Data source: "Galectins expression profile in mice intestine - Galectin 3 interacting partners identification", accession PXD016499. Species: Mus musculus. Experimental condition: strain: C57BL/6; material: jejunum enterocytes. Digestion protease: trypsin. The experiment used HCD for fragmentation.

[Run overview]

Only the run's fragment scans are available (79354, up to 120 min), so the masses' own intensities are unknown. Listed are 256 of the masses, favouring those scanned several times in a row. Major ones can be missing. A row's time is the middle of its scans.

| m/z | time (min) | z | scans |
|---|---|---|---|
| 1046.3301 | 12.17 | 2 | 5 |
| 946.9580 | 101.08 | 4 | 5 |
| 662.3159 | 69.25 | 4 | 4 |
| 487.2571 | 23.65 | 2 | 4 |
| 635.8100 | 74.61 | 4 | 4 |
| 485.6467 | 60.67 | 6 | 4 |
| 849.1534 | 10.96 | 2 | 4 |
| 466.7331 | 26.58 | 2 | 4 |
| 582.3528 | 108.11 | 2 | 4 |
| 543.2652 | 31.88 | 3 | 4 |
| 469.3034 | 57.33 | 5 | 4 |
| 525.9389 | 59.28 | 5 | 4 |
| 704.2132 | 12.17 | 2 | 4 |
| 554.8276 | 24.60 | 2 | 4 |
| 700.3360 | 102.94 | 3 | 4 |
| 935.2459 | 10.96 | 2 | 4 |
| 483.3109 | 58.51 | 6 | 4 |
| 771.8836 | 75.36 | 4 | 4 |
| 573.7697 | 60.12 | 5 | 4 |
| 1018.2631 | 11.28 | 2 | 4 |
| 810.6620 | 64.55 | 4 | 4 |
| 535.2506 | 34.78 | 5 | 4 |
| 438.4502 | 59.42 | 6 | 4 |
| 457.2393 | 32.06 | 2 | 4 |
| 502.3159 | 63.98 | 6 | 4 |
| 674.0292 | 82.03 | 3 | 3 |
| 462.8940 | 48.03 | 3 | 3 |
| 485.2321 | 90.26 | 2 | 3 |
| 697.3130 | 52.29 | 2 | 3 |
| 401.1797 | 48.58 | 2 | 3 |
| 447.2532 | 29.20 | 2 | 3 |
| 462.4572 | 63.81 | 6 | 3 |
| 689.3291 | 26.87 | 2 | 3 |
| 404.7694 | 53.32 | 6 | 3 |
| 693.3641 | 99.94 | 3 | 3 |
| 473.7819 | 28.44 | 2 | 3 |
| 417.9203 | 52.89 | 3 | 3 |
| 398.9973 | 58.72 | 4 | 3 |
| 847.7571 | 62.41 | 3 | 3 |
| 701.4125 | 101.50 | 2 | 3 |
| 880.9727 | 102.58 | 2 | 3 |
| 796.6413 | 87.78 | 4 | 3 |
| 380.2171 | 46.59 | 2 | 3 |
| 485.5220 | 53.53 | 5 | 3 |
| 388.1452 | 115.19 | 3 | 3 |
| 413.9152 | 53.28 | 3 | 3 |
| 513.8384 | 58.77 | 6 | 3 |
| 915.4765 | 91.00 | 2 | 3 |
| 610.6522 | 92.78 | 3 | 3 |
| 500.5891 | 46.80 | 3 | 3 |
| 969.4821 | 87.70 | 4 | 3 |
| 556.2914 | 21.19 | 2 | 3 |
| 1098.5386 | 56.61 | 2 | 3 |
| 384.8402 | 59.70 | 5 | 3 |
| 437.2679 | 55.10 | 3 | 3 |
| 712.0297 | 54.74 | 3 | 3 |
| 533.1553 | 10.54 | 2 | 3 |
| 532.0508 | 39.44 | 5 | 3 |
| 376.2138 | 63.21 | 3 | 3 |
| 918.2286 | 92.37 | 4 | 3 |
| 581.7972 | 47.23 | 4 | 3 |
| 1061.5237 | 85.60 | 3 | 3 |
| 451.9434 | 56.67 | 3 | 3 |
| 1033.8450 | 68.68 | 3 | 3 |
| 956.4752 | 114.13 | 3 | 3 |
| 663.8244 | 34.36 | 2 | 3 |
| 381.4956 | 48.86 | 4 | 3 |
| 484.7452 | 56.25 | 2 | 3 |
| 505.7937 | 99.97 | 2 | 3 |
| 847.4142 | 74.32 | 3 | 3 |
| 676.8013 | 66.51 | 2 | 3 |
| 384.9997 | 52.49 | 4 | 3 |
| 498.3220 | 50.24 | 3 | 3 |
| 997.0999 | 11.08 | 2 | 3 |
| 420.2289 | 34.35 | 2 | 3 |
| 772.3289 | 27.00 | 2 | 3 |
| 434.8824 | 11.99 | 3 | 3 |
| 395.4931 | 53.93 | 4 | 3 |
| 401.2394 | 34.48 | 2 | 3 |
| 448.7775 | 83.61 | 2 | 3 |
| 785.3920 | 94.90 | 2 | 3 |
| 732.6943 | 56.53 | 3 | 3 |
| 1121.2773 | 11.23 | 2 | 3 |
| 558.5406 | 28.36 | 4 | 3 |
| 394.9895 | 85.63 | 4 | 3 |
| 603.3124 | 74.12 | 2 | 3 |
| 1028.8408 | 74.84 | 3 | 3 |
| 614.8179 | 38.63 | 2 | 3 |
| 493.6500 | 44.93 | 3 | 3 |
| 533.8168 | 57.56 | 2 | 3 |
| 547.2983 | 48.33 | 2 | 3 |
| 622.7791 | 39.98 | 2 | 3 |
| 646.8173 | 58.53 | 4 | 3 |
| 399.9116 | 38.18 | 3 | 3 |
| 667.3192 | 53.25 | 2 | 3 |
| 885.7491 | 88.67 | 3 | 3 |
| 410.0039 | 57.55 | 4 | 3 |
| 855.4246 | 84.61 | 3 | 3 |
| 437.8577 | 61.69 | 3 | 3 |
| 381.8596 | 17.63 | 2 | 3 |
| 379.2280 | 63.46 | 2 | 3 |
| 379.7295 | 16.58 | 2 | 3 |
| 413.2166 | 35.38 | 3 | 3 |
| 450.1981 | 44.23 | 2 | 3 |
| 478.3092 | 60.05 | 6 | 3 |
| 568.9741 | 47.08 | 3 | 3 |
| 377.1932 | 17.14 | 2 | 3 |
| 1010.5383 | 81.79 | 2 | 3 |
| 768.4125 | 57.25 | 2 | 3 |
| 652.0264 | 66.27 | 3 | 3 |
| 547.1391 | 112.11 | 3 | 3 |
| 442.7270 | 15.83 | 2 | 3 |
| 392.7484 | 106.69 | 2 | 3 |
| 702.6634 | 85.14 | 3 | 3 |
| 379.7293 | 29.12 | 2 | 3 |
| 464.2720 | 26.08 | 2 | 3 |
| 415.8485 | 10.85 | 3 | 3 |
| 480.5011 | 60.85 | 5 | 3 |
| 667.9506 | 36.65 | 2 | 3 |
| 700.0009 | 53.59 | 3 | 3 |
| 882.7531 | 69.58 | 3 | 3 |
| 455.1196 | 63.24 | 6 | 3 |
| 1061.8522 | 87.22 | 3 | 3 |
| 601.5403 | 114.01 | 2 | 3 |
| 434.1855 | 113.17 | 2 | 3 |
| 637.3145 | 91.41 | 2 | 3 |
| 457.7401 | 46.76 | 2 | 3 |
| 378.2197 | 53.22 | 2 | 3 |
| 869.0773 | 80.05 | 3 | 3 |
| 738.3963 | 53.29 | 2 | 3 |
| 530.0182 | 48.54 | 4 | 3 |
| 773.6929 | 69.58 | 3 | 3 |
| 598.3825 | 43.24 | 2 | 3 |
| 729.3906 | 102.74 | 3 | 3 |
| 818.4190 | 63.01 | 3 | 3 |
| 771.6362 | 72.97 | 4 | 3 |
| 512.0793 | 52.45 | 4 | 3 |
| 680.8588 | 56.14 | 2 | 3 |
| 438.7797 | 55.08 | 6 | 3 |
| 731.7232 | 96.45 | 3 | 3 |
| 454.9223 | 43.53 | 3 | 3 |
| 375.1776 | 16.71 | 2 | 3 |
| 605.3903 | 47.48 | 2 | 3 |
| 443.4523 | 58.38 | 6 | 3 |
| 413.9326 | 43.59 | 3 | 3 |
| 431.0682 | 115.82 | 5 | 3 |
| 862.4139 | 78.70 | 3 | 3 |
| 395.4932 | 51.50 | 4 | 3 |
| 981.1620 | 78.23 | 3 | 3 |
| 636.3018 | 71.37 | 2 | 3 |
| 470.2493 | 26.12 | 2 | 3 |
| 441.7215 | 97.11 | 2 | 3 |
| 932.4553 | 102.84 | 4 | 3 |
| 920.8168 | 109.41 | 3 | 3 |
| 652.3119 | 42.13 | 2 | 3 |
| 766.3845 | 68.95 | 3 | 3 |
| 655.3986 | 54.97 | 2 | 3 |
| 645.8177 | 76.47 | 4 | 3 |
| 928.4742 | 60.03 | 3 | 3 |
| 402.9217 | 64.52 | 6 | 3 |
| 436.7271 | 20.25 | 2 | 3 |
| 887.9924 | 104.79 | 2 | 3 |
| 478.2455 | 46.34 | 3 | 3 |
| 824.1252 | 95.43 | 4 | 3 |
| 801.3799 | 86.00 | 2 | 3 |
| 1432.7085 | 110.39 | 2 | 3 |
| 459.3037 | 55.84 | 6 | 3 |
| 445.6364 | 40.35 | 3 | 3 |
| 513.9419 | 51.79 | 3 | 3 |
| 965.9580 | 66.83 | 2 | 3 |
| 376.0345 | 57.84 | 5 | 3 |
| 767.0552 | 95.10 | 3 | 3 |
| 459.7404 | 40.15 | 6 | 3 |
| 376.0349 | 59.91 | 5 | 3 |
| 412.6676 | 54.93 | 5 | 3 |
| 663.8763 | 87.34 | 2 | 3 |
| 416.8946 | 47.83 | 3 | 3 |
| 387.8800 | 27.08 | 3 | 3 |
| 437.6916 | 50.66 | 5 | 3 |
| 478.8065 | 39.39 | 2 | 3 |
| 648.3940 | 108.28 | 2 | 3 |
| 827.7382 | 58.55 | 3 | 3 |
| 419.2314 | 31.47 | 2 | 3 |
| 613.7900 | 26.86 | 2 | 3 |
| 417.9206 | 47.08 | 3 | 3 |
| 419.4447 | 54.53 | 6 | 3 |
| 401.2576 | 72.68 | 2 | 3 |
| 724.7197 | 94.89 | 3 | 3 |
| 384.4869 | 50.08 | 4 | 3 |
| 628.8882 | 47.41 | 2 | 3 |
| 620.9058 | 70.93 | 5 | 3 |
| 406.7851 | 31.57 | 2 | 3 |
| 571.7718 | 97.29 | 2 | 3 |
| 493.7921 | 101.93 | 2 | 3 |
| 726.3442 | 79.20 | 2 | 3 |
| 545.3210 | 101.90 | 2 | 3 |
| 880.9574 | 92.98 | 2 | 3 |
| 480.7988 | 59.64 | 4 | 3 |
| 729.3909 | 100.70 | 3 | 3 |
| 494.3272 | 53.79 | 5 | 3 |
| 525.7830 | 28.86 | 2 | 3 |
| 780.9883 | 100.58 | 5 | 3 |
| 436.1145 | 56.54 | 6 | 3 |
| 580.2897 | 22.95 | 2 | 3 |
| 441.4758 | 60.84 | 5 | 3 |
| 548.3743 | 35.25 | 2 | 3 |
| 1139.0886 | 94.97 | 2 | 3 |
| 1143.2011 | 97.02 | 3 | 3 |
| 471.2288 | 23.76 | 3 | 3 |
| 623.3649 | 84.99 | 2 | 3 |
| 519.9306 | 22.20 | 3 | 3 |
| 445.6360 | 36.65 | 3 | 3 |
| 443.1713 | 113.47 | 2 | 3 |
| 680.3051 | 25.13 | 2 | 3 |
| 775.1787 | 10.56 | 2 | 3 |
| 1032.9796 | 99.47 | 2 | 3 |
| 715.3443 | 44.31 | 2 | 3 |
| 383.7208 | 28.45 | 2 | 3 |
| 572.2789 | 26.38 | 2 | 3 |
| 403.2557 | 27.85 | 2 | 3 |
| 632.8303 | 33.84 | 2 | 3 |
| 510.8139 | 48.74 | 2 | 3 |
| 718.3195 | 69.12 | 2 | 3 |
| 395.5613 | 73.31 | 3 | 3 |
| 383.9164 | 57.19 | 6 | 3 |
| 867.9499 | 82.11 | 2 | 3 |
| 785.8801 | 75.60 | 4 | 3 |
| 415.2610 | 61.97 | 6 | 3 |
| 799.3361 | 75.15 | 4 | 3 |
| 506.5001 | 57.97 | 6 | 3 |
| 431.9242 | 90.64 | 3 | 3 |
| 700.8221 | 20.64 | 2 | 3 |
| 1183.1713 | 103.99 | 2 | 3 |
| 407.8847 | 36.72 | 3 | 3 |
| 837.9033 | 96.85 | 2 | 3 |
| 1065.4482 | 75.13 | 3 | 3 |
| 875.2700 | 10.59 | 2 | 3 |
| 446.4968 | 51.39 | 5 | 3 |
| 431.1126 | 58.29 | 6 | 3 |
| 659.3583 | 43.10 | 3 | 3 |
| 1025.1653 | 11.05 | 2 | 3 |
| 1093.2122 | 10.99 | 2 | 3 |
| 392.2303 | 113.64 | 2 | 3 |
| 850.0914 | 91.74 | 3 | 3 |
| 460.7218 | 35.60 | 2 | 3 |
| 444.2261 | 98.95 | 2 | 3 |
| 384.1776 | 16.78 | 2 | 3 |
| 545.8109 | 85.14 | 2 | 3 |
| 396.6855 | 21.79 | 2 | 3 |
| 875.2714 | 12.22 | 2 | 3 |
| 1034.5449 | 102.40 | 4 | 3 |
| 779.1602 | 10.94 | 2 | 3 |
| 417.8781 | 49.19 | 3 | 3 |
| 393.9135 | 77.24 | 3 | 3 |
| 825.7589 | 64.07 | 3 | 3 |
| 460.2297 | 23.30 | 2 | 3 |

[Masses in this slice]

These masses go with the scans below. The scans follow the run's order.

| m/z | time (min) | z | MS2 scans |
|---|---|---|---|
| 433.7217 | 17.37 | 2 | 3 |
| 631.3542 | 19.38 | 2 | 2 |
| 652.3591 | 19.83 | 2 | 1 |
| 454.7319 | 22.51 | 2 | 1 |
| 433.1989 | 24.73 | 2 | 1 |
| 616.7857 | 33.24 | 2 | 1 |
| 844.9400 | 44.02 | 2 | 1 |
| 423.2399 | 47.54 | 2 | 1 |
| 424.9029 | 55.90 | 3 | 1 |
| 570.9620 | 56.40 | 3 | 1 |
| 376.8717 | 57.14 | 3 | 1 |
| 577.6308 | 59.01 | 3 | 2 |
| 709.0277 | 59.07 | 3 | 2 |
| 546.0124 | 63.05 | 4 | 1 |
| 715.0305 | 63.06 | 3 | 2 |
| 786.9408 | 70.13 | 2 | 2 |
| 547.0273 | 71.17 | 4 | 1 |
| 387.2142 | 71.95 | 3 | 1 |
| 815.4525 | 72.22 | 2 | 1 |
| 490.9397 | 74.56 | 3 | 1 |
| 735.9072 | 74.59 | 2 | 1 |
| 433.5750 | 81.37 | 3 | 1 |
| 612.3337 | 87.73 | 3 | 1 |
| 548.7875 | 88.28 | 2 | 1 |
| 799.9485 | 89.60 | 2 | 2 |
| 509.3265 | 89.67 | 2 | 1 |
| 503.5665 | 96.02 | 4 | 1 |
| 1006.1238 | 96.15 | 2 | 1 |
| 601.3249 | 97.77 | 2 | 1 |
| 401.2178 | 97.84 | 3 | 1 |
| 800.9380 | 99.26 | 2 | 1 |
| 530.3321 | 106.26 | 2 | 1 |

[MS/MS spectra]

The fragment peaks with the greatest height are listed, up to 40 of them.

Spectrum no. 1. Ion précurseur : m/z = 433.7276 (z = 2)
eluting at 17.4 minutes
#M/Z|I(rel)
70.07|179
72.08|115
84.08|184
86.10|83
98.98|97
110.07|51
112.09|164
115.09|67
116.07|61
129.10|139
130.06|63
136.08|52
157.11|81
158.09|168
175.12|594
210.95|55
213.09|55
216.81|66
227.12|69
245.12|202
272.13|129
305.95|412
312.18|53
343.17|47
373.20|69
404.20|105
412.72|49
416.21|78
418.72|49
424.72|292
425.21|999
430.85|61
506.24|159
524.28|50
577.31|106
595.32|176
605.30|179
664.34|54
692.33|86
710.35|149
Peak labels:
| m/z | ion |
|---|---|
| 425.21 | precursor-NH3 2+ |
| 175.12 | y1 |
| 424.72 | precursor-H2O 2+ |
| 245.12 | y2-NH3 |
| 605.30 | b5 |
| 595.32 | y5 |
| 158.09 | y1-NH3 |
| 112.09 | imm R-NH3 |
| 506.24 | b4 |
| 710.35 | y6 |
| 272.13 | b2 |
| 72.08 | imm V |
| 577.31 | y5-H2O |
| 692.33 | b6 |
| 157.11 | y1-H2O |
| 664.34 | a6 |
| 136.08 | imm Y |
| 524.28 | y4 |
| 343.17 | b3 |
What it could be:
- RDAYVSR: 99%

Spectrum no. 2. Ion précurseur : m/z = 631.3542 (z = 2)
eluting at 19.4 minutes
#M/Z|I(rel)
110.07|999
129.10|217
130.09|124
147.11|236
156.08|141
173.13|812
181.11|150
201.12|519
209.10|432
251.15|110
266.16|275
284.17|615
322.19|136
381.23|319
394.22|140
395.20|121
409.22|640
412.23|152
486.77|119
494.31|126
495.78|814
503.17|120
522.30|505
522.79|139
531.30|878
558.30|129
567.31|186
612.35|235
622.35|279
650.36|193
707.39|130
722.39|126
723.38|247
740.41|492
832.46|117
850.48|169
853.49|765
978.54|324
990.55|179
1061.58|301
Peak labels:
| m/z | ion |
|---|---|
| 110.07 | imm H |
| 531.30 | y9 2+ |
| 495.78 | y8 2+ |
| 173.13 | a2 |
| 853.49 | y7 |
| 409.22 | b4 |
| 284.17 | y2 |
| 201.12 | b2 |
| 522.30 | b5 |
| 740.41 | y6 |
| 209.10 | int. AH |
| 978.54 | b9 |
| 381.23 | a4 |
| 1061.58 | y9 |
| 622.35 | precursor-H2O 2+ |
| 266.16 | y2-H2O |
| 723.38 | y6-NH3 |
| 147.11 | y1 |
| 612.35 | y5 |
| 129.10 | y1-H2O |
| 650.36 | b6 |
| 990.55 | y8 |
| 850.48 | b8 |
| 412.23 | y3 |
| 181.11 | int. AH-CO |
| 394.22 | y3-H2O |
| 322.19 | int. AHI |
| 558.30 | b10 2+ |
| 494.31 | a5 |
| 722.39 | y6-H2O |
| 130.09 | y1-NH3 |
| 395.20 | y3-NH3 |
| 486.77 | y8-H2O 2+ |
| 832.46 | b8-H2O |
| 251.15 | int. HI |
What it could be:
- TVAHIQTVQHK: 99%

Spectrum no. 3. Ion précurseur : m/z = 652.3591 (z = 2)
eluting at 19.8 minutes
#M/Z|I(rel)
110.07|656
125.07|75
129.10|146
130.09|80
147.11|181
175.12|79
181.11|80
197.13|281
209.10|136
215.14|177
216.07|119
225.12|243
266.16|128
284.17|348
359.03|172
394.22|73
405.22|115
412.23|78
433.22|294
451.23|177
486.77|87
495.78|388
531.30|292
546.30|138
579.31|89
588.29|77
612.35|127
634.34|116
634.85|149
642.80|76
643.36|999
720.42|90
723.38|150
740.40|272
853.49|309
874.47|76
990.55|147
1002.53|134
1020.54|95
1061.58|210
Against scan 2, this peptide measures about 42.01 Da heavier. The peaks in common include scan 2's y2, y3, y6, y7, y8, y8 2+, y9 and y9 2+. Moved by the same mass, divided by the ion's charge: that scan's b4 to 451.23, b9 to 1020.54, b10 2+ to 579.31.
Peak labels:
| m/z | ion |
|---|---|
| 643.36 | precursor-H2O 2+ |
| 110.07 | imm H |
| 495.78 | y8 2+ |
| 284.17 | y2 |
| 853.49 | y7 |
| 433.22 | b4-H2O |
| 531.30 | y9 2+ |
| 740.40 | y6 |
| 225.12 | b2-H2O |
| 1061.58 | y9 |
| 147.11 | y1 |
| 215.14 | a2 |
| 451.23 | b4 |
| 723.38 | y6-NH3 |
| 990.55 | y8 |
| 129.10 | y1-H2O |
| 546.30 | b5-H2O |
| 209.10 | int. AH |
| 1002.53 | b9-H2O |
| 266.16 | y2-H2O |
| 1020.54 | b9 |
| 579.31 | b10 2+ |
| 486.77 | y8-H2O 2+ |
| 181.11 | int. AH-CO |
| 130.09 | y1-NH3 |
| 412.23 | y3 |
| 874.47 | b8-H2O |
| 394.22 | y3-H2O |
What it could be:
- [Acetyl]-TVAHIQTVQHK: 90%

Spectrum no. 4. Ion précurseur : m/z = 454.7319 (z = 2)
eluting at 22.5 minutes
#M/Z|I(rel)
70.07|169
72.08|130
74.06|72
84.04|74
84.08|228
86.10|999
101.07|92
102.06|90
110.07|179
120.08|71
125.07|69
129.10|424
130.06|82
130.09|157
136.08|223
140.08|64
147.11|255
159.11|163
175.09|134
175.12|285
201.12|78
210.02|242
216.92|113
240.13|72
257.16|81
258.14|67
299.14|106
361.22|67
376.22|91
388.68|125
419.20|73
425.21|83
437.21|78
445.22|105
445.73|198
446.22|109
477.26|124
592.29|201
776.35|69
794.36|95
Peak labels:
| m/z | ion |
|---|---|
| 86.10 | imm L/I |
| 129.10 | y1-H2O |
| 147.11 | y1 |
| 84.08 | imm K-NH3 |
| 130.09 | y1-NH3 |
| 388.68 | y6-H2O 2+ |
| 445.22 | precursor-H2O 2+ |
| 794.36 | y6 |
| 101.07 | imm Q |
| 102.06 | imm E |
| 257.16 | y2-H2O |
| 84.04 | imm E-H2O |
| 120.08 | imm F |
| 776.35 | y6-H2O |
| 258.14 | y2-NH3 |
What it could be:
- LEFENQK isolated at M+1: 30%

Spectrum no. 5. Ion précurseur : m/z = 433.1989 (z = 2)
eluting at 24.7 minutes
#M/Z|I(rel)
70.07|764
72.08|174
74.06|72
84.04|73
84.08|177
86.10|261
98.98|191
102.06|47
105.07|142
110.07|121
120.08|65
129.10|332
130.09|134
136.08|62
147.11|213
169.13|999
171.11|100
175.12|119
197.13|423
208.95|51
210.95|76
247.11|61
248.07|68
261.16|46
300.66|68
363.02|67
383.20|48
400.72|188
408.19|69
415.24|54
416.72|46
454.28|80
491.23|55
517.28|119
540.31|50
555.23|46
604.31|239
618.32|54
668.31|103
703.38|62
Peak labels:
| m/z | ion |
|---|---|
| 70.07 | imm P |
| 129.10 | y1-H2O |
| 86.10 | imm L/I |
| 147.11 | y1 |
| 84.08 | imm K-NH3 |
| 130.09 | y1-NH3 |
| 517.28 | y4 |
| 74.06 | imm T |
| 248.07 | b2 |
| 300.66 | y5-H2O 2+ |
| 618.32 | y5 |
What it could be:
- SC[Carbamidomethyl]TPC[Carbamidomethyl]LK: 90%

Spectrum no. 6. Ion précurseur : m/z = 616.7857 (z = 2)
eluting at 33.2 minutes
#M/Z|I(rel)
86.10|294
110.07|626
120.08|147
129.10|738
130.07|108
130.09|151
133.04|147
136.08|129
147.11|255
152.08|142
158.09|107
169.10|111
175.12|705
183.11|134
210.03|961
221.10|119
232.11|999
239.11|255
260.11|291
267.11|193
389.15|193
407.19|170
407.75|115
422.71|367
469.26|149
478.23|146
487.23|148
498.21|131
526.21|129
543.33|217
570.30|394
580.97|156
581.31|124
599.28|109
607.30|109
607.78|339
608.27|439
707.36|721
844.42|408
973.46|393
Peak labels:
| m/z | ion |
|---|---|
| 232.11 | a2 |
| 707.36 | y5 |
| 175.12 | y1 |
| 110.07 | imm H |
| 608.27 | precursor-NH3 2+ |
| 844.42 | y6 |
| 570.30 | y4 |
| 973.46 | y7 |
| 422.71 | y6 2+ |
| 607.78 | precursor-H2O 2+ |
| 260.11 | b2 |
| 239.11 | int. HT |
| 389.15 | b3 |
| 267.11 | int. EH |
| 469.26 | y3 |
| 487.23 | y7 2+ |
| 120.08 | imm F |
| 133.04 | a1 |
| 478.23 | y7-H2O 2+ |
| 526.21 | b4 |
| 221.10 | int. HT-H2O |
| 158.09 | y1-NH3 |
What it could be:
- C[Carbamidomethyl]VEHHTFFR: 99%

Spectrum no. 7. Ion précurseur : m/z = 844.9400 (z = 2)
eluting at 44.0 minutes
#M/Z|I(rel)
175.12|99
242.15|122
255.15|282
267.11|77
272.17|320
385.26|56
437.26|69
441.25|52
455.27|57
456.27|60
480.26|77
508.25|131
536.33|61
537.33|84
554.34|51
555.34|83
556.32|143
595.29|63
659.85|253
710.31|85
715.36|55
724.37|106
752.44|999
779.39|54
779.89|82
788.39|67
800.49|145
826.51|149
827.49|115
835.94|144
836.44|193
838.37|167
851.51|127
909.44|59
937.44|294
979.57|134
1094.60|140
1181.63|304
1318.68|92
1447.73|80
Peak labels:
| m/z | ion |
|---|---|
| 752.44 | y7 |
| 272.17 | y2 |
| 1181.63 | y11 |
| 937.44 | b8 |
| 255.15 | y2-NH3 |
| 659.85 | y12 2+ |
| 836.44 | precursor-H2O 2+ M+1 |
| 838.37 | b7 |
| 835.94 | precursor-H2O 2+ |
| 556.32 | y5 |
| 1094.60 | y10 |
| 979.57 | y9 |
| 508.25 | b4 |
| 851.51 | y8 |
| 242.15 | b2 |
| 724.37 | y13 2+ |
| 175.12 | y1 |
| 1318.68 | y12 |
| 710.31 | b6 |
| 779.89 | y14-NH3 2+ |
| 1447.73 | y13 |
| 267.11 | int. EH |
| 480.26 | a4 |
| 788.39 | y14 2+ |
| 595.29 | b5 |
| 909.44 | a8 |
| 385.26 | y3 |
| 715.36 | y13-H2O 2+ |
| 779.39 | y14-H2O 2+ |
What it could be:
- IQEHSDQVPVGNIPR: 99%

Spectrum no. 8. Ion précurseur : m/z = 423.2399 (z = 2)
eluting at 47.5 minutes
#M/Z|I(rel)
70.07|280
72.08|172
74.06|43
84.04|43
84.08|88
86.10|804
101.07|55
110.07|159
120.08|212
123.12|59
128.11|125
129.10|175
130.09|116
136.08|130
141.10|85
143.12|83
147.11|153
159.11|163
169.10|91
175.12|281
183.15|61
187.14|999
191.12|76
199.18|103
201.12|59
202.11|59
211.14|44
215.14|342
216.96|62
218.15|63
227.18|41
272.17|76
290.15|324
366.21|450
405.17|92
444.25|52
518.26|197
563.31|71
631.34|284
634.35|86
Peak labels:
| m/z | ion |
|---|---|
| 187.14 | a2 |
| 86.10 | imm L/I |
| 215.14 | b2 |
| 290.15 | y2 |
| 631.34 | y5 |
| 175.12 | y1 |
| 518.26 | y4 |
| 199.18 | int. LI-CO |
| 405.17 | y3 |
| 74.06 | a1 |
| 227.18 | int. LI |
What it could be:
- TLIIDDR: 95%

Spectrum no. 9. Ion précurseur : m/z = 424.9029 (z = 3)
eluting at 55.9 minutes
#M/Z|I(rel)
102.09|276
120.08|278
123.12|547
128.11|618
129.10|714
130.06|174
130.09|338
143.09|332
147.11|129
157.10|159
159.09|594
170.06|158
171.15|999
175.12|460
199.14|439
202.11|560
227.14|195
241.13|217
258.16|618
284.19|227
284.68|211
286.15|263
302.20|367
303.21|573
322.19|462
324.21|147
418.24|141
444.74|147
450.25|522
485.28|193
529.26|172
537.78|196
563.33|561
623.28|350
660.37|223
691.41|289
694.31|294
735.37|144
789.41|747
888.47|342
Peak labels:
| m/z | ion |
|---|---|
| 171.15 | a2 |
| 789.41 | y6 |
| 159.09 | imm W |
| 303.21 | y2 |
| 175.12 | y1 |
| 199.14 | b2 |
| 888.47 | y7 |
| 660.37 | y5 |
| 537.78 | y8 2+ |
| 529.26 | y8-NH3 2+ |
| 444.74 | y7 2+ |
| 418.24 | y3 |
What it could be:
- VVWVEEIDKR: 50%
- VVWVEELDKR: 50%
The I/L forms fit the peaks equally well.

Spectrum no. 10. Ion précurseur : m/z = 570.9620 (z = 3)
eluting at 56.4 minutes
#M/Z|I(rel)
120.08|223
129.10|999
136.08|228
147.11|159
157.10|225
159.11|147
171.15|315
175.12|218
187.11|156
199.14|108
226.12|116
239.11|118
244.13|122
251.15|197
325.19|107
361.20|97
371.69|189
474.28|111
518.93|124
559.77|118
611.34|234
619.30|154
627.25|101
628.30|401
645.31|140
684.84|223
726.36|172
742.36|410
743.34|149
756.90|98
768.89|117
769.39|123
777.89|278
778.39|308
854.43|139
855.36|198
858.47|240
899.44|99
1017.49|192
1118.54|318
Peak labels:
| m/z | ion |
|---|---|
| 129.10 | a2 |
| 628.30 | y9 2+ |
| 1118.54 | y8 |
| 778.39 | y12 2+ M+1 |
| 777.89 | y12 2+ |
| 611.34 | y4 |
| 136.08 | imm Y |
| 157.10 | b2 |
| 684.84 | y10 2+ |
| 175.12 | y1 |
| 251.15 | int. LH |
| 1017.49 | y7 |
| 187.11 | int. VS |
| 619.30 | b11 2+ |
| 159.11 | int. VS-CO |
| 854.43 | y6 |
| 518.93 | y12 3+ |
| 769.39 | b13 2+ M+1 |
| 244.13 | b3 |
| 559.77 | y8 2+ |
| 239.11 | int. HT |
| 768.89 | b13 2+ |
| 226.12 | b3-H2O |
| 474.28 | y3 |
| 325.19 | b4-H2O |
| 361.20 | y2 |
What it could be:
- GVSVLHTYQDHLWR: 99%

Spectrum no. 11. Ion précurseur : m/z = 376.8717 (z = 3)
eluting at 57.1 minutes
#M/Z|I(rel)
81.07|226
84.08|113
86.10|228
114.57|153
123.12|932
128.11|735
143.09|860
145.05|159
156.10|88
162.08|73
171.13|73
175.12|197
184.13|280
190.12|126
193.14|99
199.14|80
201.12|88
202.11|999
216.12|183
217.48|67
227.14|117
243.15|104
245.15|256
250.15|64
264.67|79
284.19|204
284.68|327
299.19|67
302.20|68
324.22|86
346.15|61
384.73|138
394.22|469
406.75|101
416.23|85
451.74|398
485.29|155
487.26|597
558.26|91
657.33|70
Peak labels:
| m/z | ion |
|---|---|
| 128.11 | a1 |
| 487.26 | y8 2+ |
| 394.22 | y6 2+ |
| 451.74 | y7 2+ |
| 86.10 | imm L/I |
| 175.12 | y1 |
| 227.14 | b2 |
| 558.26 | y4-NH3 |
| 156.10 | b1 |
| 199.14 | a2 |
| 657.33 | y5-NH3 |
What it could be:
- [Acetyl]-LADLVERDR: 80%

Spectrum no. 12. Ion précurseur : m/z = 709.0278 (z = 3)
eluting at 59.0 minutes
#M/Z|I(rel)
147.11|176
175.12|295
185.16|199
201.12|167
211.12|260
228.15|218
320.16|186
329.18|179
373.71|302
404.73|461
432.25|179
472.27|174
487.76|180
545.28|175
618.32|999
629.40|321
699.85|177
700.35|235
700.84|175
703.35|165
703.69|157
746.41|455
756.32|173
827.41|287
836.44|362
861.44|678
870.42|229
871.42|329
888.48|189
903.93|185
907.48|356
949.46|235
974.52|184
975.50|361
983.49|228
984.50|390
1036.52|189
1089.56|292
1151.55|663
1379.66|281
Peak labels:
| m/z | ion |
|---|---|
| 618.32 | y6 |
| 861.44 | y8 |
| 1151.55 | b11 |
| 746.41 | y7 |
| 836.44 | b8 |
| 907.48 | b9 |
| 373.71 | y7 2+ |
| 175.12 | y1 |
| 1089.56 | y10 |
| 827.41 | y16 2+ |
| 1379.66 | b13 |
| 211.12 | b2-NH3 |
| 949.46 | y18 2+ |
| 228.15 | b2 |
| 1036.52 | b10 |
| 974.52 | y9 |
| 487.76 | y9 2+ |
| 432.25 | y4 |
| 545.28 | y10 2+ |
| 472.27 | b4 |
| 703.35 | precursor-NH3 3+ |
What it could be:
- ARPFPD[Dehydrated]GLAEDIDKGEVSAR: 85%

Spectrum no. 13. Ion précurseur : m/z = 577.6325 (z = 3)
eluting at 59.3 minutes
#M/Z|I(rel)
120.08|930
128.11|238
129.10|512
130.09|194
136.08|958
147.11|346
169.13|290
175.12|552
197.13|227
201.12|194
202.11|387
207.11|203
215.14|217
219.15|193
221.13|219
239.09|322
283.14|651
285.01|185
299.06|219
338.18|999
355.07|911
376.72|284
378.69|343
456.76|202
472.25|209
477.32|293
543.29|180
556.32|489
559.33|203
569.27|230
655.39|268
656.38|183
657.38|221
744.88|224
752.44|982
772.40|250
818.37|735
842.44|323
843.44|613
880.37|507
Peak labels:
| m/z | ion |
|---|---|
| 752.44 | y7 |
| 175.12 | y1 |
| 880.37 | b7 |
| 556.32 | y5 |
| 376.72 | y7 2+ |
| 655.39 | y6 |
| 128.11 | a1 |
What it could be:
- [Acetyl]-IQEHSDQVPVGNIPR: 35%

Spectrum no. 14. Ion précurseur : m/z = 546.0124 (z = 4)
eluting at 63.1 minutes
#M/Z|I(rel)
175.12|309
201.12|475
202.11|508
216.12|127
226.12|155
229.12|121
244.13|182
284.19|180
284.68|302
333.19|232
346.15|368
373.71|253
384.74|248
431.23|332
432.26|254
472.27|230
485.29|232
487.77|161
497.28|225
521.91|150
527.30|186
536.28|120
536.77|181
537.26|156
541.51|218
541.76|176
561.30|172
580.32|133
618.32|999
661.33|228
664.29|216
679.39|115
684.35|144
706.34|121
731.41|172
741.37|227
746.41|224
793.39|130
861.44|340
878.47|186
Relative to scan 12, this peptide measures about 55.96 Da heavier. The peaks in common include scan 12's b4, y1, y4, y6, y7, y7 2+, y8 and y9 2+.
Peak labels:
| m/z | ion |
|---|---|
| 618.32 | y6 |
| 201.12 | int. ID-CO |
| 861.44 | y8 |
| 431.23 | y8 2+ |
| 175.12 | y1 |
| 432.26 | y4 |
| 373.71 | y7 2+ |
| 333.19 | y3 |
| 472.27 | b4 |
| 741.37 | b7 |
| 746.41 | y7 |
| 541.51 | precursor-H2O 4+ |
| 664.29 | y12 2+ |
| 244.13 | int. DK |
| 541.76 | precursor-NH3 4+ |
| 561.30 | y5 |
| 487.77 | y9 2+ |
| 521.91 | b14 3+ |
| 684.35 | b6 |
| 229.12 | int. ID |
What it could be:
- ARPFPDGLAEDIDKGEVSAR plus a calcium ion in place of two protons (+37.947 Da), site not determined: 90%

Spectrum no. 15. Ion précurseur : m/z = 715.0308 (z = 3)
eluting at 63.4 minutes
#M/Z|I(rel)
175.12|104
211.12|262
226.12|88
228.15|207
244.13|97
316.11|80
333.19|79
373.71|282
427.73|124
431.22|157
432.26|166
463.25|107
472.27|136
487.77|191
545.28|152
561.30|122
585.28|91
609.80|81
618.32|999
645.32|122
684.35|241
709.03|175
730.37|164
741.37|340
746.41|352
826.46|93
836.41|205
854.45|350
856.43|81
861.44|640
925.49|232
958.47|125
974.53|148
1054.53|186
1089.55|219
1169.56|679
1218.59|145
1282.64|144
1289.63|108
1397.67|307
Relative to scan 12, this peptide measures about 18.01 Da heavier. Recurring here: that scan's y6, y7, y7 2+, y8, y9, y9 2+, y10 and y10 2+. Moved by the same mass: that scan's b8 to 854.45, b9 to 925.49, b10 to 1054.53, b11 to 1169.56, b13 to 1397.67.
Peak labels:
| m/z | ion |
|---|---|
| 618.32 | y6 |
| 1169.56 | b11 |
| 861.44 | y8 |
| 746.41 | y7 |
| 854.45 | b8 |
| 741.37 | b7 |
| 1397.67 | b13 |
| 373.71 | y7 2+ |
| 211.12 | b2-NH3 |
| 684.35 | b6 |
| 925.49 | b9 |
| 1089.55 | y10 |
| 228.15 | b2 |
| 836.41 | y16 2+ |
| 487.77 | y9 2+ |
| 1054.53 | b10 |
| 709.03 | precursor-H2O 3+ |
| 432.26 | y4 |
| 730.37 | y14 2+ |
| 431.22 | y8 2+ |
| 545.28 | y10 2+ |
| 974.53 | y9 |
| 1218.59 | y11 |
| 1282.64 | b12 |
| 472.27 | b4 |
| 958.47 | y18 2+ |
| 427.73 | b8 2+ |
| 645.32 | y12 2+ |
| 561.30 | y5 |
| 1289.63 | y12 |
| 463.25 | b9 2+ |
| 175.12 | y1 |
| 244.13 | int. DK |
| 826.46 | a8 |
| 585.28 | b11 2+ |
| 609.80 | y11 2+ |
| 316.11 | int. AED |
| 333.19 | y3 |
What it could be:
- ARPFPDGLAEDIDKGEVSAR: 99%

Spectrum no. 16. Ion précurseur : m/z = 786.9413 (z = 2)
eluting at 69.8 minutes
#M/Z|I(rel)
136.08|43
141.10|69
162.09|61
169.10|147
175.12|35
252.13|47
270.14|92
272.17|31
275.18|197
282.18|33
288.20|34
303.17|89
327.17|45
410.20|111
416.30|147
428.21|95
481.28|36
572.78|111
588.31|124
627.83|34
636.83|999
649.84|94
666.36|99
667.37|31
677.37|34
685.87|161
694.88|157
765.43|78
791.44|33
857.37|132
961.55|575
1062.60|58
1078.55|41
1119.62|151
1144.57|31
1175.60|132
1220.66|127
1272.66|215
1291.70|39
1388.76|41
Peak labels:
| m/z | ion |
|---|---|
| 961.55 | y9 |
| 685.87 | y14-H2O 2+ |
| 694.88 | y14 2+ |
| 1119.62 | y11 |
| 1220.66 | y12 |
| 666.36 | y6 |
| 428.21 | int. PATGT |
| 270.14 | int. PAT |
| 765.43 | y7 |
| 1062.60 | y10 |
| 252.13 | int. PAT-H2O |
| 327.17 | int. PATG |
| 136.08 | imm Y |
| 1388.76 | y14 |
| 1291.70 | y13 |
| 175.12 | y1 |
| 282.18 | b3 |
What it could be:
- LAPATGTPVVGGLTYR: 99%

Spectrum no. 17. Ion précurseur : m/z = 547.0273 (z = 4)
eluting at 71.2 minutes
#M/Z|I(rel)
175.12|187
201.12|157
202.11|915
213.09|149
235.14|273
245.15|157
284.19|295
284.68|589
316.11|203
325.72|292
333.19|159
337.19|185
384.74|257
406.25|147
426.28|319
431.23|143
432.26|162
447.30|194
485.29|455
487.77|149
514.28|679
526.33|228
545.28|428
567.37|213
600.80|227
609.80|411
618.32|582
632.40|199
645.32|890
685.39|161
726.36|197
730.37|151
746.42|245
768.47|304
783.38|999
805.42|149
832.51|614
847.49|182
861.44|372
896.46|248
Compared with scan 15, this peptide measures about 42.01 Da heavier. Recurring here: scan 15's y7, y8, y8 2+, y9 2+, y10 2+, y11 2+, y12 2+ and y14 2+. Shifted by that mass: scan 15's b4 to 514.28, b6 to 726.36, b7 to 783.38, b8 to 896.46.
Peak labels:
| m/z | ion |
|---|---|
| 783.38 | b7 |
| 645.32 | y12 2+ |
| 514.28 | b4 |
| 618.32 | y6 |
| 545.28 | y10 2+ |
| 609.80 | y11 2+ |
| 861.44 | y8 |
| 896.46 | b8 |
| 746.42 | y7 |
| 600.80 | y11-H2O 2+ |
| 316.11 | int. AED |
| 726.36 | b6 |
| 175.12 | y1 |
| 432.26 | y4 |
| 333.19 | y3 |
| 730.37 | y14 2+ |
| 213.09 | int. PD |
| 487.77 | y9 2+ |
| 431.23 | y8 2+ |
What it could be:
- [Acetyl]-ARPFPDGLAEDIDKGEVSAR: 70%

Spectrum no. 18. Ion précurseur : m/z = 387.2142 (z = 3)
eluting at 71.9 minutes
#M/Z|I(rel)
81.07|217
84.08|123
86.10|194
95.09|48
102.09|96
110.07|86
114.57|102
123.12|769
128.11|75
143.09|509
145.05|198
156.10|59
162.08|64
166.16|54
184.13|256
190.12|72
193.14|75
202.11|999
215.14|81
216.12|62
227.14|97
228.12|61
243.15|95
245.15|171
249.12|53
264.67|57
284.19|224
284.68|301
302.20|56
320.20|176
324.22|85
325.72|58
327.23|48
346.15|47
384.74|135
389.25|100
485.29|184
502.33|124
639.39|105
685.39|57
Peak labels:
| m/z | ion |
|---|---|
| 86.10 | imm L/I |
| 320.20 | y5 2+ |
| 502.33 | y4 |
| 639.39 | y5 |
| 389.25 | y3 |
| 110.07 | imm H |
| 215.14 | a2 |
What it could be:
- LEFMHILTR: 90%

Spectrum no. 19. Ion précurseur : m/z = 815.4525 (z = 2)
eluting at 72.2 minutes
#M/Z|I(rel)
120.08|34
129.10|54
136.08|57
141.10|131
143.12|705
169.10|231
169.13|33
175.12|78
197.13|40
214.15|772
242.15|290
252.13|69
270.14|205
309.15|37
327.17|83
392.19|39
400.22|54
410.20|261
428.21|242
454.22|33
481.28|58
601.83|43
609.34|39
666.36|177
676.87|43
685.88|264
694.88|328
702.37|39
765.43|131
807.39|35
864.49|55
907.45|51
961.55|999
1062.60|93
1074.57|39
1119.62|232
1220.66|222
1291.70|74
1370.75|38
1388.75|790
Compared with scan 16, the neutral mass is about 57.02 Da heavier. Shared peaks include scan 16's y7, y9, y10, y11, y12, y13, y14 and y14 2+.
Peak labels:
| m/z | ion |
|---|---|
| 961.55 | y9 |
| 1388.75 | y14 |
| 214.15 | a2 |
| 143.12 | a1 |
| 694.88 | y14 2+ |
| 242.15 | b2 |
| 685.88 | y14-H2O 2+ |
| 428.21 | int. PATGT |
| 1119.62 | y11 |
| 169.10 | int. AP |
| 1220.66 | y12 |
| 270.14 | int. PAT |
| 666.36 | y6 |
| 141.10 | int. AP-CO |
| 765.43 | y7 |
| 1062.60 | y10 |
| 327.17 | int. PATG |
| 175.12 | y1 |
| 1291.70 | y13 |
| 252.13 | int. PAT-H2O |
| 481.28 | y9 2+ |
| 136.08 | imm Y |
| 864.49 | y8 |
| 601.83 | y12-H2O 2+ |
| 197.13 | int. PV |
| 609.34 | y5 |
| 1370.75 | y14-H2O |
| 169.13 | int. PV-CO |
What it could be:
- [Carbamidomethyl]-LAPATGTPVVGGLTYR: 70%

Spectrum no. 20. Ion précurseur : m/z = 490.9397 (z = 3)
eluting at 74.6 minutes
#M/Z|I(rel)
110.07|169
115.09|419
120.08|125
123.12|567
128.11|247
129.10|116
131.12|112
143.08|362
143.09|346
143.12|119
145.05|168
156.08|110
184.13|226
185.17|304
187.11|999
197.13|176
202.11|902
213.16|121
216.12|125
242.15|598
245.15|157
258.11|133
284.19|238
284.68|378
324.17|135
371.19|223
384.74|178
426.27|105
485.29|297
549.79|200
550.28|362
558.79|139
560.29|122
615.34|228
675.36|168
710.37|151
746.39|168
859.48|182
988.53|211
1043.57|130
Peak labels:
| m/z | ion |
|---|---|
| 187.11 | y2 |
| 242.15 | b3 |
| 115.09 | a2 |
| 550.28 | y10-NH3 2+ |
| 143.08 | b2 |
| 185.17 | int. VL-CO |
| 615.34 | y11 2+ |
| 371.19 | int. LQE |
| 988.53 | y9 |
| 549.79 | y10-H2O 2+ |
| 859.48 | y8 |
| 110.07 | imm H |
| 675.36 | y6 |
| 746.39 | y7 |
| 558.79 | y10 2+ |
| 324.17 | y3 |
| 258.11 | int. QE |
| 213.16 | int. VL |
What it could be:
- AAVLQELATHLHPA: 99%

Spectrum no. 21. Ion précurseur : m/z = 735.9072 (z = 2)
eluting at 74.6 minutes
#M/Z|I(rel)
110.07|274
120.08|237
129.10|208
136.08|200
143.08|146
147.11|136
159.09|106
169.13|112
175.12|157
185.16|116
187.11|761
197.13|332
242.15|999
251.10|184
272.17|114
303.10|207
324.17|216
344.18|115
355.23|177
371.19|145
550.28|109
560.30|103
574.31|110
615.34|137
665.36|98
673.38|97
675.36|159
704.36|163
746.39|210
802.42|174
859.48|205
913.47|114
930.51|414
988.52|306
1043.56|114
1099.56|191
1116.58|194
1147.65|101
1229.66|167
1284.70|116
The same neutral mass as scan 20, in a different charge state and at about the same time. The peaks in common include that scan's b3, y2, y3, y6, y7, y8, y9 and y11 2+.
Peak labels:
| m/z | ion |
|---|---|
| 242.15 | b3 |
| 187.11 | y2 |
| 988.52 | y9 |
| 110.07 | imm H |
| 324.17 | y3 |
| 746.39 | y7 |
| 859.48 | y8 |
| 1116.58 | y10 |
| 1099.56 | y10-NH3 |
| 355.23 | b4 |
| 1229.66 | y11 |
| 675.36 | y6 |
| 143.08 | b2 |
| 371.19 | int. LQE |
| 615.34 | y11 2+ |
| 1284.70 | b12 |
| 574.31 | y5 |
| 550.28 | y10-NH3 2+ |
| 1147.65 | b11 |
What it could be:
- AAVLQELATHLHPA: 99%

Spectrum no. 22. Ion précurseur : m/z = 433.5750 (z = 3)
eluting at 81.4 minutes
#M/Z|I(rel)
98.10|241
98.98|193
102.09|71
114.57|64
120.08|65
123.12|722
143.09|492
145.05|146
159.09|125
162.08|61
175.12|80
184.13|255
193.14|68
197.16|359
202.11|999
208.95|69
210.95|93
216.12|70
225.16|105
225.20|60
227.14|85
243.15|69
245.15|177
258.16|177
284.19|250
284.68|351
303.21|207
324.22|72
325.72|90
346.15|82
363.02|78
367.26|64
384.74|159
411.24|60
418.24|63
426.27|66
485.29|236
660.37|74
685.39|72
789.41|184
Peak labels:
| m/z | ion |
|---|---|
| 197.16 | a2 |
| 98.10 | a1 |
| 303.21 | y2 |
| 789.41 | y6 |
| 159.09 | imm W |
| 225.16 | b2 |
| 175.12 | y1 |
| 660.37 | y5 |
| 418.24 | y3 |
| 411.24 | b3 |
What it could be:
- [Delta:H(2)C(2)]-VVWVEEIDKR: 35%
- [Delta:H(2)C(2)]-VVWVEELDKR: 35%
The I/L forms fit the peaks equally well.

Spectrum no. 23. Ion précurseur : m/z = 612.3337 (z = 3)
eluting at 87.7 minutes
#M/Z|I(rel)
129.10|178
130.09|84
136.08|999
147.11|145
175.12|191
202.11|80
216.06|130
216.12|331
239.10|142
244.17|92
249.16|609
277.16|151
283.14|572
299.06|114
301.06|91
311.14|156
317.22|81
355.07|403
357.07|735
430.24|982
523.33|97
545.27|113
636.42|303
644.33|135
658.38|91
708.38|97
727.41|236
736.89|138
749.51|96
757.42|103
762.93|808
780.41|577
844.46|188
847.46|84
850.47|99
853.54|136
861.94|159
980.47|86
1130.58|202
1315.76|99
Peak labels:
| m/z | ion |
|---|---|
| 136.08 | imm Y |
| 762.93 | y15 2+ |
| 283.14 | a2 |
| 727.41 | y14 2+ |
| 844.46 | y16 2+ |
| 129.10 | y1-H2O |
| 311.14 | b2 |
| 147.11 | y1 |
| 130.09 | y1-NH3 |
| 317.22 | y3 |
What it could be:
- FYAFGRVFSGVVSTGLK: 90%

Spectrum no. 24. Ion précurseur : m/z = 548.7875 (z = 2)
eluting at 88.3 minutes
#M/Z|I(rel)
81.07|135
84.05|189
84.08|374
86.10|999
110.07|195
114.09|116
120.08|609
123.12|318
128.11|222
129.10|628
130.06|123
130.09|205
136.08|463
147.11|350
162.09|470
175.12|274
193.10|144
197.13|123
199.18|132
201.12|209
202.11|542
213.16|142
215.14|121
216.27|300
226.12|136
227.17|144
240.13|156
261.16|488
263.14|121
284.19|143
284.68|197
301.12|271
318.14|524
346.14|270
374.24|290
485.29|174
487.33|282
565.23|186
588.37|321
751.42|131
Peak labels: none
What it could be: not identified

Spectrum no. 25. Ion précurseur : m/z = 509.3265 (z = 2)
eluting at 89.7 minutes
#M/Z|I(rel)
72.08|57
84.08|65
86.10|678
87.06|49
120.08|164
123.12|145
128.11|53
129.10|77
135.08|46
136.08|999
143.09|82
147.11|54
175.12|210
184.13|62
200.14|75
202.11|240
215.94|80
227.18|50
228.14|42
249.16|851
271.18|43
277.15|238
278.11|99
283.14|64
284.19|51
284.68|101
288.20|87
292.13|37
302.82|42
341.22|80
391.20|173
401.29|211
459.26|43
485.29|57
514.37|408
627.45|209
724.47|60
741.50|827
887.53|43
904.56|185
Peak labels:
| m/z | ion |
|---|---|
| 136.08 | imm Y |
| 249.16 | a2 |
| 741.50 | y6 |
| 86.10 | imm L/I |
| 514.37 | y4 |
| 277.15 | b2 |
| 401.29 | y3 |
| 175.12 | y1 |
| 627.45 | y5 |
| 904.56 | y7 |
| 391.20 | b3 |
| 278.11 | int. YN |
| 288.20 | y2 |
| 341.22 | int. NLL |
| 200.14 | int. NL-CO |
| 724.47 | y6-NH3 |
| 227.18 | int. LL |
| 87.06 | imm N |
| 887.53 | y7-NH3 |
| 271.18 | y2-NH3 |
| 228.14 | int. NL |
What it could be:
- LYNLLLLR: 99%

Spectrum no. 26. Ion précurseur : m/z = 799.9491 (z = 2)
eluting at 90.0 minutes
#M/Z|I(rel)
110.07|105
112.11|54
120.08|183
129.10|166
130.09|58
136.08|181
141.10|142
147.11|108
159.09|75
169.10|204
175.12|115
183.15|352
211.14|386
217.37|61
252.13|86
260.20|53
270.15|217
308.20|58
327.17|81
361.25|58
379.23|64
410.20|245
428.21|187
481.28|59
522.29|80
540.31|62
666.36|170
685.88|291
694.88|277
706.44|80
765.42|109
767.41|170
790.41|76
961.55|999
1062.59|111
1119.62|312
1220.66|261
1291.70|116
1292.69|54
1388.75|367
Compared with scan 16, this peptide measures about 26.02 Da heavier. Recurring here: scan 16's y7, y9, y10, y11, y12, y13, y14 and y14 2+. Moved by the same mass: scan 16's b3 to 308.20.
Peak labels:
| m/z | ion |
|---|---|
| 961.55 | y9 |
| 211.14 | b2 |
| 1388.75 | y14 |
| 183.15 | a2 |
| 1119.62 | y11 |
| 685.88 | y14-H2O 2+ |
| 694.88 | y14 2+ |
| 1220.66 | y12 |
| 270.15 | int. PAT |
| 169.10 | int. AP |
| 428.21 | int. PATGT |
| 136.08 | imm Y |
| 666.36 | y6 |
| 141.10 | int. AP-CO |
| 1291.70 | y13 |
| 175.12 | y1 |
| 1062.59 | y10 |
| 765.42 | y7 |
| 252.13 | int. PAT-H2O |
| 327.17 | int. PATG |
| 379.23 | b4 |
| 481.28 | y9 2+ |
| 308.20 | b3 |
| 112.11 | a1 |
What it could be:
- [Delta:H(2)C(2)]-LAPATGTPVVGGLTYR: 85%

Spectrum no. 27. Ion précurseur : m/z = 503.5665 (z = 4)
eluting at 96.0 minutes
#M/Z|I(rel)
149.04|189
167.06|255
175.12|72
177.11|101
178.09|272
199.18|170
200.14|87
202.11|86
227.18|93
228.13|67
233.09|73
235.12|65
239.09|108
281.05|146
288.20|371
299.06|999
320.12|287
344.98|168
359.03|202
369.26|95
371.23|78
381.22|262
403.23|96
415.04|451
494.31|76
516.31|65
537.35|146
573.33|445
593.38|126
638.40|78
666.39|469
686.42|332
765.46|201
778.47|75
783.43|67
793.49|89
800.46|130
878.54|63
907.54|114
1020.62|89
Peak labels:
| m/z | ion |
|---|---|
| 666.39 | b6 |
| 381.22 | y3 |
| 765.46 | b7 |
| 537.35 | b5 |
| 593.38 | y5 |
| 907.54 | y8 |
| 369.26 | b3 |
| 1020.62 | y9 |
| 793.49 | y7 |
| 638.40 | a6 |
| 494.31 | y4 |
| 878.54 | b8 |
What it could be:
- VRIPAEVLILNSIVLPHK: 99%

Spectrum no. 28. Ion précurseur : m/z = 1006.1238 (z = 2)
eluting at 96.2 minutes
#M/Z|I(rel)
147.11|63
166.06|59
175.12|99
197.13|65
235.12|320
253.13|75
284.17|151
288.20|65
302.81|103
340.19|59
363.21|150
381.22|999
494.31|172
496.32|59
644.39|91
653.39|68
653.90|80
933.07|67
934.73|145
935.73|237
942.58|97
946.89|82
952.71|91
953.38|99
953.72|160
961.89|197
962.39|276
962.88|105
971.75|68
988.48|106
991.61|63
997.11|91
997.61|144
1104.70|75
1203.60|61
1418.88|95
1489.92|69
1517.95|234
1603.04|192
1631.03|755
Peak labels:
| m/z | ion |
|---|---|
| 381.22 | y3 |
| 1631.03 | b15 |
| 235.12 | int. PH |
| 1517.95 | b14 |
| 494.31 | y4 |
| 284.17 | y2 |
| 363.21 | y3-H2O |
| 997.61 | precursor-NH3 2+ |
| 1418.88 | b13 |
| 644.39 | b12-H2O 2+ |
| 997.11 | precursor-H2O 2+ |
| 653.90 | b12 2+ M+1 |
| 1104.70 | b10 |
| 653.39 | b12 2+ |
| 933.07 | b17 2+ |
| 991.61 | b9 |
| 147.11 | y1 |
| 496.32 | b9 2+ |
What it could be:
- VRIPAEVLILNSIVLPHK: 90%

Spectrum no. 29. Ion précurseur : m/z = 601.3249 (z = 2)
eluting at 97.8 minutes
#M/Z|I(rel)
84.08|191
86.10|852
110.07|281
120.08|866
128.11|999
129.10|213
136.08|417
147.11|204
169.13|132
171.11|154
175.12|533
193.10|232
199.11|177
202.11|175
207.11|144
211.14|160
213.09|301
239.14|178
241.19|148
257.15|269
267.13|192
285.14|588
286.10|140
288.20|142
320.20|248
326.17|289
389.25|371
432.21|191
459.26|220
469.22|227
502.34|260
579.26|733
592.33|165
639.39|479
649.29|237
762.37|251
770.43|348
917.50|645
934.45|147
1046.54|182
Against scan 18, the neutral mass is about 42.01 Da heavier. The peaks in common include that scan's y3, y4, y5 and y5 2+.
Peak labels:
| m/z | ion |
|---|---|
| 128.11 | a1 |
| 120.08 | imm F |
| 86.10 | imm L/I |
| 917.50 | y7 |
| 285.14 | b2 |
| 175.12 | y1 |
| 639.39 | y5 |
| 389.25 | y3 |
| 770.43 | y6 |
| 110.07 | imm H |
| 257.15 | a2 |
| 502.34 | y4 |
| 320.20 | y5 2+ |
| 459.26 | y7 2+ |
| 267.13 | b2-H2O |
| 432.21 | b3 |
| 1046.54 | y8 |
What it could be:
- [Acetyl]-LEFMHILTR: 85%

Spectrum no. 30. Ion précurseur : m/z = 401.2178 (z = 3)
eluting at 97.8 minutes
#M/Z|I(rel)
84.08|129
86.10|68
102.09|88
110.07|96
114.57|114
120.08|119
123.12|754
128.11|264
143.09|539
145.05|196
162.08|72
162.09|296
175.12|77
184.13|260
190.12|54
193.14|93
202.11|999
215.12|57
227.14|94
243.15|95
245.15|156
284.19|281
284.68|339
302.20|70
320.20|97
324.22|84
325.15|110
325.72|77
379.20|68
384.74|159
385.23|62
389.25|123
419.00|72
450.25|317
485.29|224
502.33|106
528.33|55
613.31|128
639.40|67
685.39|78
Same neutral mass as scan 29, in a different charge state and at about the same time. The peaks in common include scan 29's y1, y3, y4, y5 and y5 2+.
Peak labels:
| m/z | ion |
|---|---|
| 450.25 | y7-H2O 2+ |
| 128.11 | a1 |
| 389.25 | y3 |
| 120.08 | imm F |
| 502.33 | y4 |
| 320.20 | y5 2+ |
| 110.07 | imm H |
| 175.12 | y1 |
| 86.10 | imm L/I |
| 639.40 | y5 |
What it could be:
- [Acetyl]-LEFMHILTR: 55%

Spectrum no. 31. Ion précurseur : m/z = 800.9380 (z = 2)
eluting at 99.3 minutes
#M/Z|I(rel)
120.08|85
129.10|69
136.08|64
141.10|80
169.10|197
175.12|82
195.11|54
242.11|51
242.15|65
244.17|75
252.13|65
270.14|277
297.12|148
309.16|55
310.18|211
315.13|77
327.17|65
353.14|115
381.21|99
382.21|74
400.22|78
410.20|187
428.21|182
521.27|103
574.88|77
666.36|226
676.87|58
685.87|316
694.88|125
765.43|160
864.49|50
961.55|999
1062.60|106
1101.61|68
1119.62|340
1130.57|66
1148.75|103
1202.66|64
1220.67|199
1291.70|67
Compared with scan 16, the neutral mass is about 27.99 Da heavier. Shared peaks include scan 16's y6, y7, y9, y10, y11, y12, y13 and y14 2+. Shifted by that mass: scan 16's b3 to 310.18.
Peak labels:
| m/z | ion |
|---|---|
| 961.55 | y9 |
| 1119.62 | y11 |
| 685.87 | y14-H2O 2+ |
| 270.14 | int. PAT |
| 666.36 | y6 |
| 310.18 | b3 |
| 1220.67 | y12 |
| 169.10 | int. AP |
| 428.21 | int. PATGT |
| 765.43 | y7 |
| 694.88 | y14 2+ |
| 1062.60 | y10 |
| 521.27 | b6-H2O |
| 381.21 | b4 |
| 175.12 | y1 |
| 141.10 | int. AP-CO |
| 1101.61 | y11-H2O |
| 1291.70 | y13 |
| 252.13 | int. PAT-H2O |
| 327.17 | int. PATG |
| 136.08 | imm Y |
| 1202.66 | y12-H2O |
| 195.11 | b2-H2O |
| 864.49 | y8 |
What it could be:
- [Formyl]-LAPATGTPVVGGLTYR: 85%

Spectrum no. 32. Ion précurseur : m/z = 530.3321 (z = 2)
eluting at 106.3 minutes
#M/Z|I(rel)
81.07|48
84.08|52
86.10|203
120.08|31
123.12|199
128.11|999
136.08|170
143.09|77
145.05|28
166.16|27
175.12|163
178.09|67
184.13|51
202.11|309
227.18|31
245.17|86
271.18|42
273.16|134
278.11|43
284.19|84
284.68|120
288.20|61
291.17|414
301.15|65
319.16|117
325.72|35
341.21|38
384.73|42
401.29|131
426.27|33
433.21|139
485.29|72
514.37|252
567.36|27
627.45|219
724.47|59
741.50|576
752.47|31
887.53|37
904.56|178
Relative to scan 25, the neutral mass is about 42.01 Da heavier. The peaks in common include scan 25's y1, y2, y3, y4, y5, y6 and y7. Shifted by that mass: that scan's b2 to 319.16, b3 to 433.21.
Peak labels:
| m/z | ion |
|---|---|
| 128.11 | a1 |
| 741.50 | y6 |
| 291.17 | a2 |
| 514.37 | y4 |
| 627.45 | y5 |
| 86.10 | imm L/I |
| 904.56 | y7 |
| 136.08 | imm Y |
| 175.12 | y1 |
| 433.21 | b3 |
| 401.29 | y3 |
| 319.16 | b2 |
| 301.15 | b2-H2O |
| 288.20 | y2 |
| 724.47 | y6-NH3 |
| 278.11 | int. YN |
| 271.18 | y2-NH3 |
| 887.53 | y7-NH3 |
| 227.18 | int. LL |
What it could be:
- [Acetyl]-LYNLLLLR: 85%

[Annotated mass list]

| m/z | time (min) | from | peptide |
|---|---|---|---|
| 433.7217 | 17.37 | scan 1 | RDAYVSR |
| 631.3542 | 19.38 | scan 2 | TVAHIQTVQHK |
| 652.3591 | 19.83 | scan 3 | [Acetyl]-TVAHIQTVQHK |
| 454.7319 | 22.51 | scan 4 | LEFENQK isolated at M+1 (only a guess) |
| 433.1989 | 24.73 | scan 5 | SC[Carbamidomethyl]TPC[Carbamidomethyl]LK |
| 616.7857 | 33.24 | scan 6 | C[Carbamidomethyl]VEHHTFFR |
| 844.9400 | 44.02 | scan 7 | IQEHSDQVPVGNIPR |
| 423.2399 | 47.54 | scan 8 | TLIIDDR |
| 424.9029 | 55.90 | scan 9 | VVWVEEIDKR (I or L uncertain) |
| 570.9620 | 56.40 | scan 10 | GVSVLHTYQDHLWR |
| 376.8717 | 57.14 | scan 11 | [Acetyl]-LADLVERDR (uncertain) |
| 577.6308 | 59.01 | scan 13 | [Acetyl]-IQEHSDQVPVGNIPR (only a guess) |
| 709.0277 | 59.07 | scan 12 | ARPFPD[Dehydrated]GLAEDIDKGEVSAR |
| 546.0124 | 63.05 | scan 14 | ARPFPDGLAEDIDKGEVSAR + a calcium ion in place of two protons (+37.947 Da) (site open) |
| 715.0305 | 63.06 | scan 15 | ARPFPDGLAEDIDKGEVSAR |
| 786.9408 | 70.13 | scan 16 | LAPATGTPVVGGLTYR |
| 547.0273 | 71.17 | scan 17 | [Acetyl]-ARPFPDGLAEDIDKGEVSAR (uncertain) |
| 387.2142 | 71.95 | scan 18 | LEFMHILTR |
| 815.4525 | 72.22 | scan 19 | [Carbamidomethyl]-LAPATGTPVVGGLTYR (uncertain) |
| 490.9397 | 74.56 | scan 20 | AAVLQELATHLHPA |
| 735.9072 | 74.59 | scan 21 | AAVLQELATHLHPA |
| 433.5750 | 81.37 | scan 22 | [Delta:H(2)C(2)]-VVWVEEIDKR (only a guess) |
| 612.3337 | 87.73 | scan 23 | FYAFGRVFSGVVSTGLK |
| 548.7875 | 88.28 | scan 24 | not assigned |
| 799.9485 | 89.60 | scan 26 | [Delta:H(2)C(2)]-LAPATGTPVVGGLTYR |
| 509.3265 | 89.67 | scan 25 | LYNLLLLR |
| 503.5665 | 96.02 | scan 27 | VRIPAEVLILNSIVLPHK |
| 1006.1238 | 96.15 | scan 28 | VRIPAEVLILNSIVLPHK |
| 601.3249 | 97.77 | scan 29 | [Acetyl]-LEFMHILTR |
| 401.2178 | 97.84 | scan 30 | [Acetyl]-LEFMHILTR (uncertain) |
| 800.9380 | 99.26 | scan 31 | [Formyl]-LAPATGTPVVGGLTYR |
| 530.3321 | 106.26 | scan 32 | [Acetyl]-LYNLLLLR |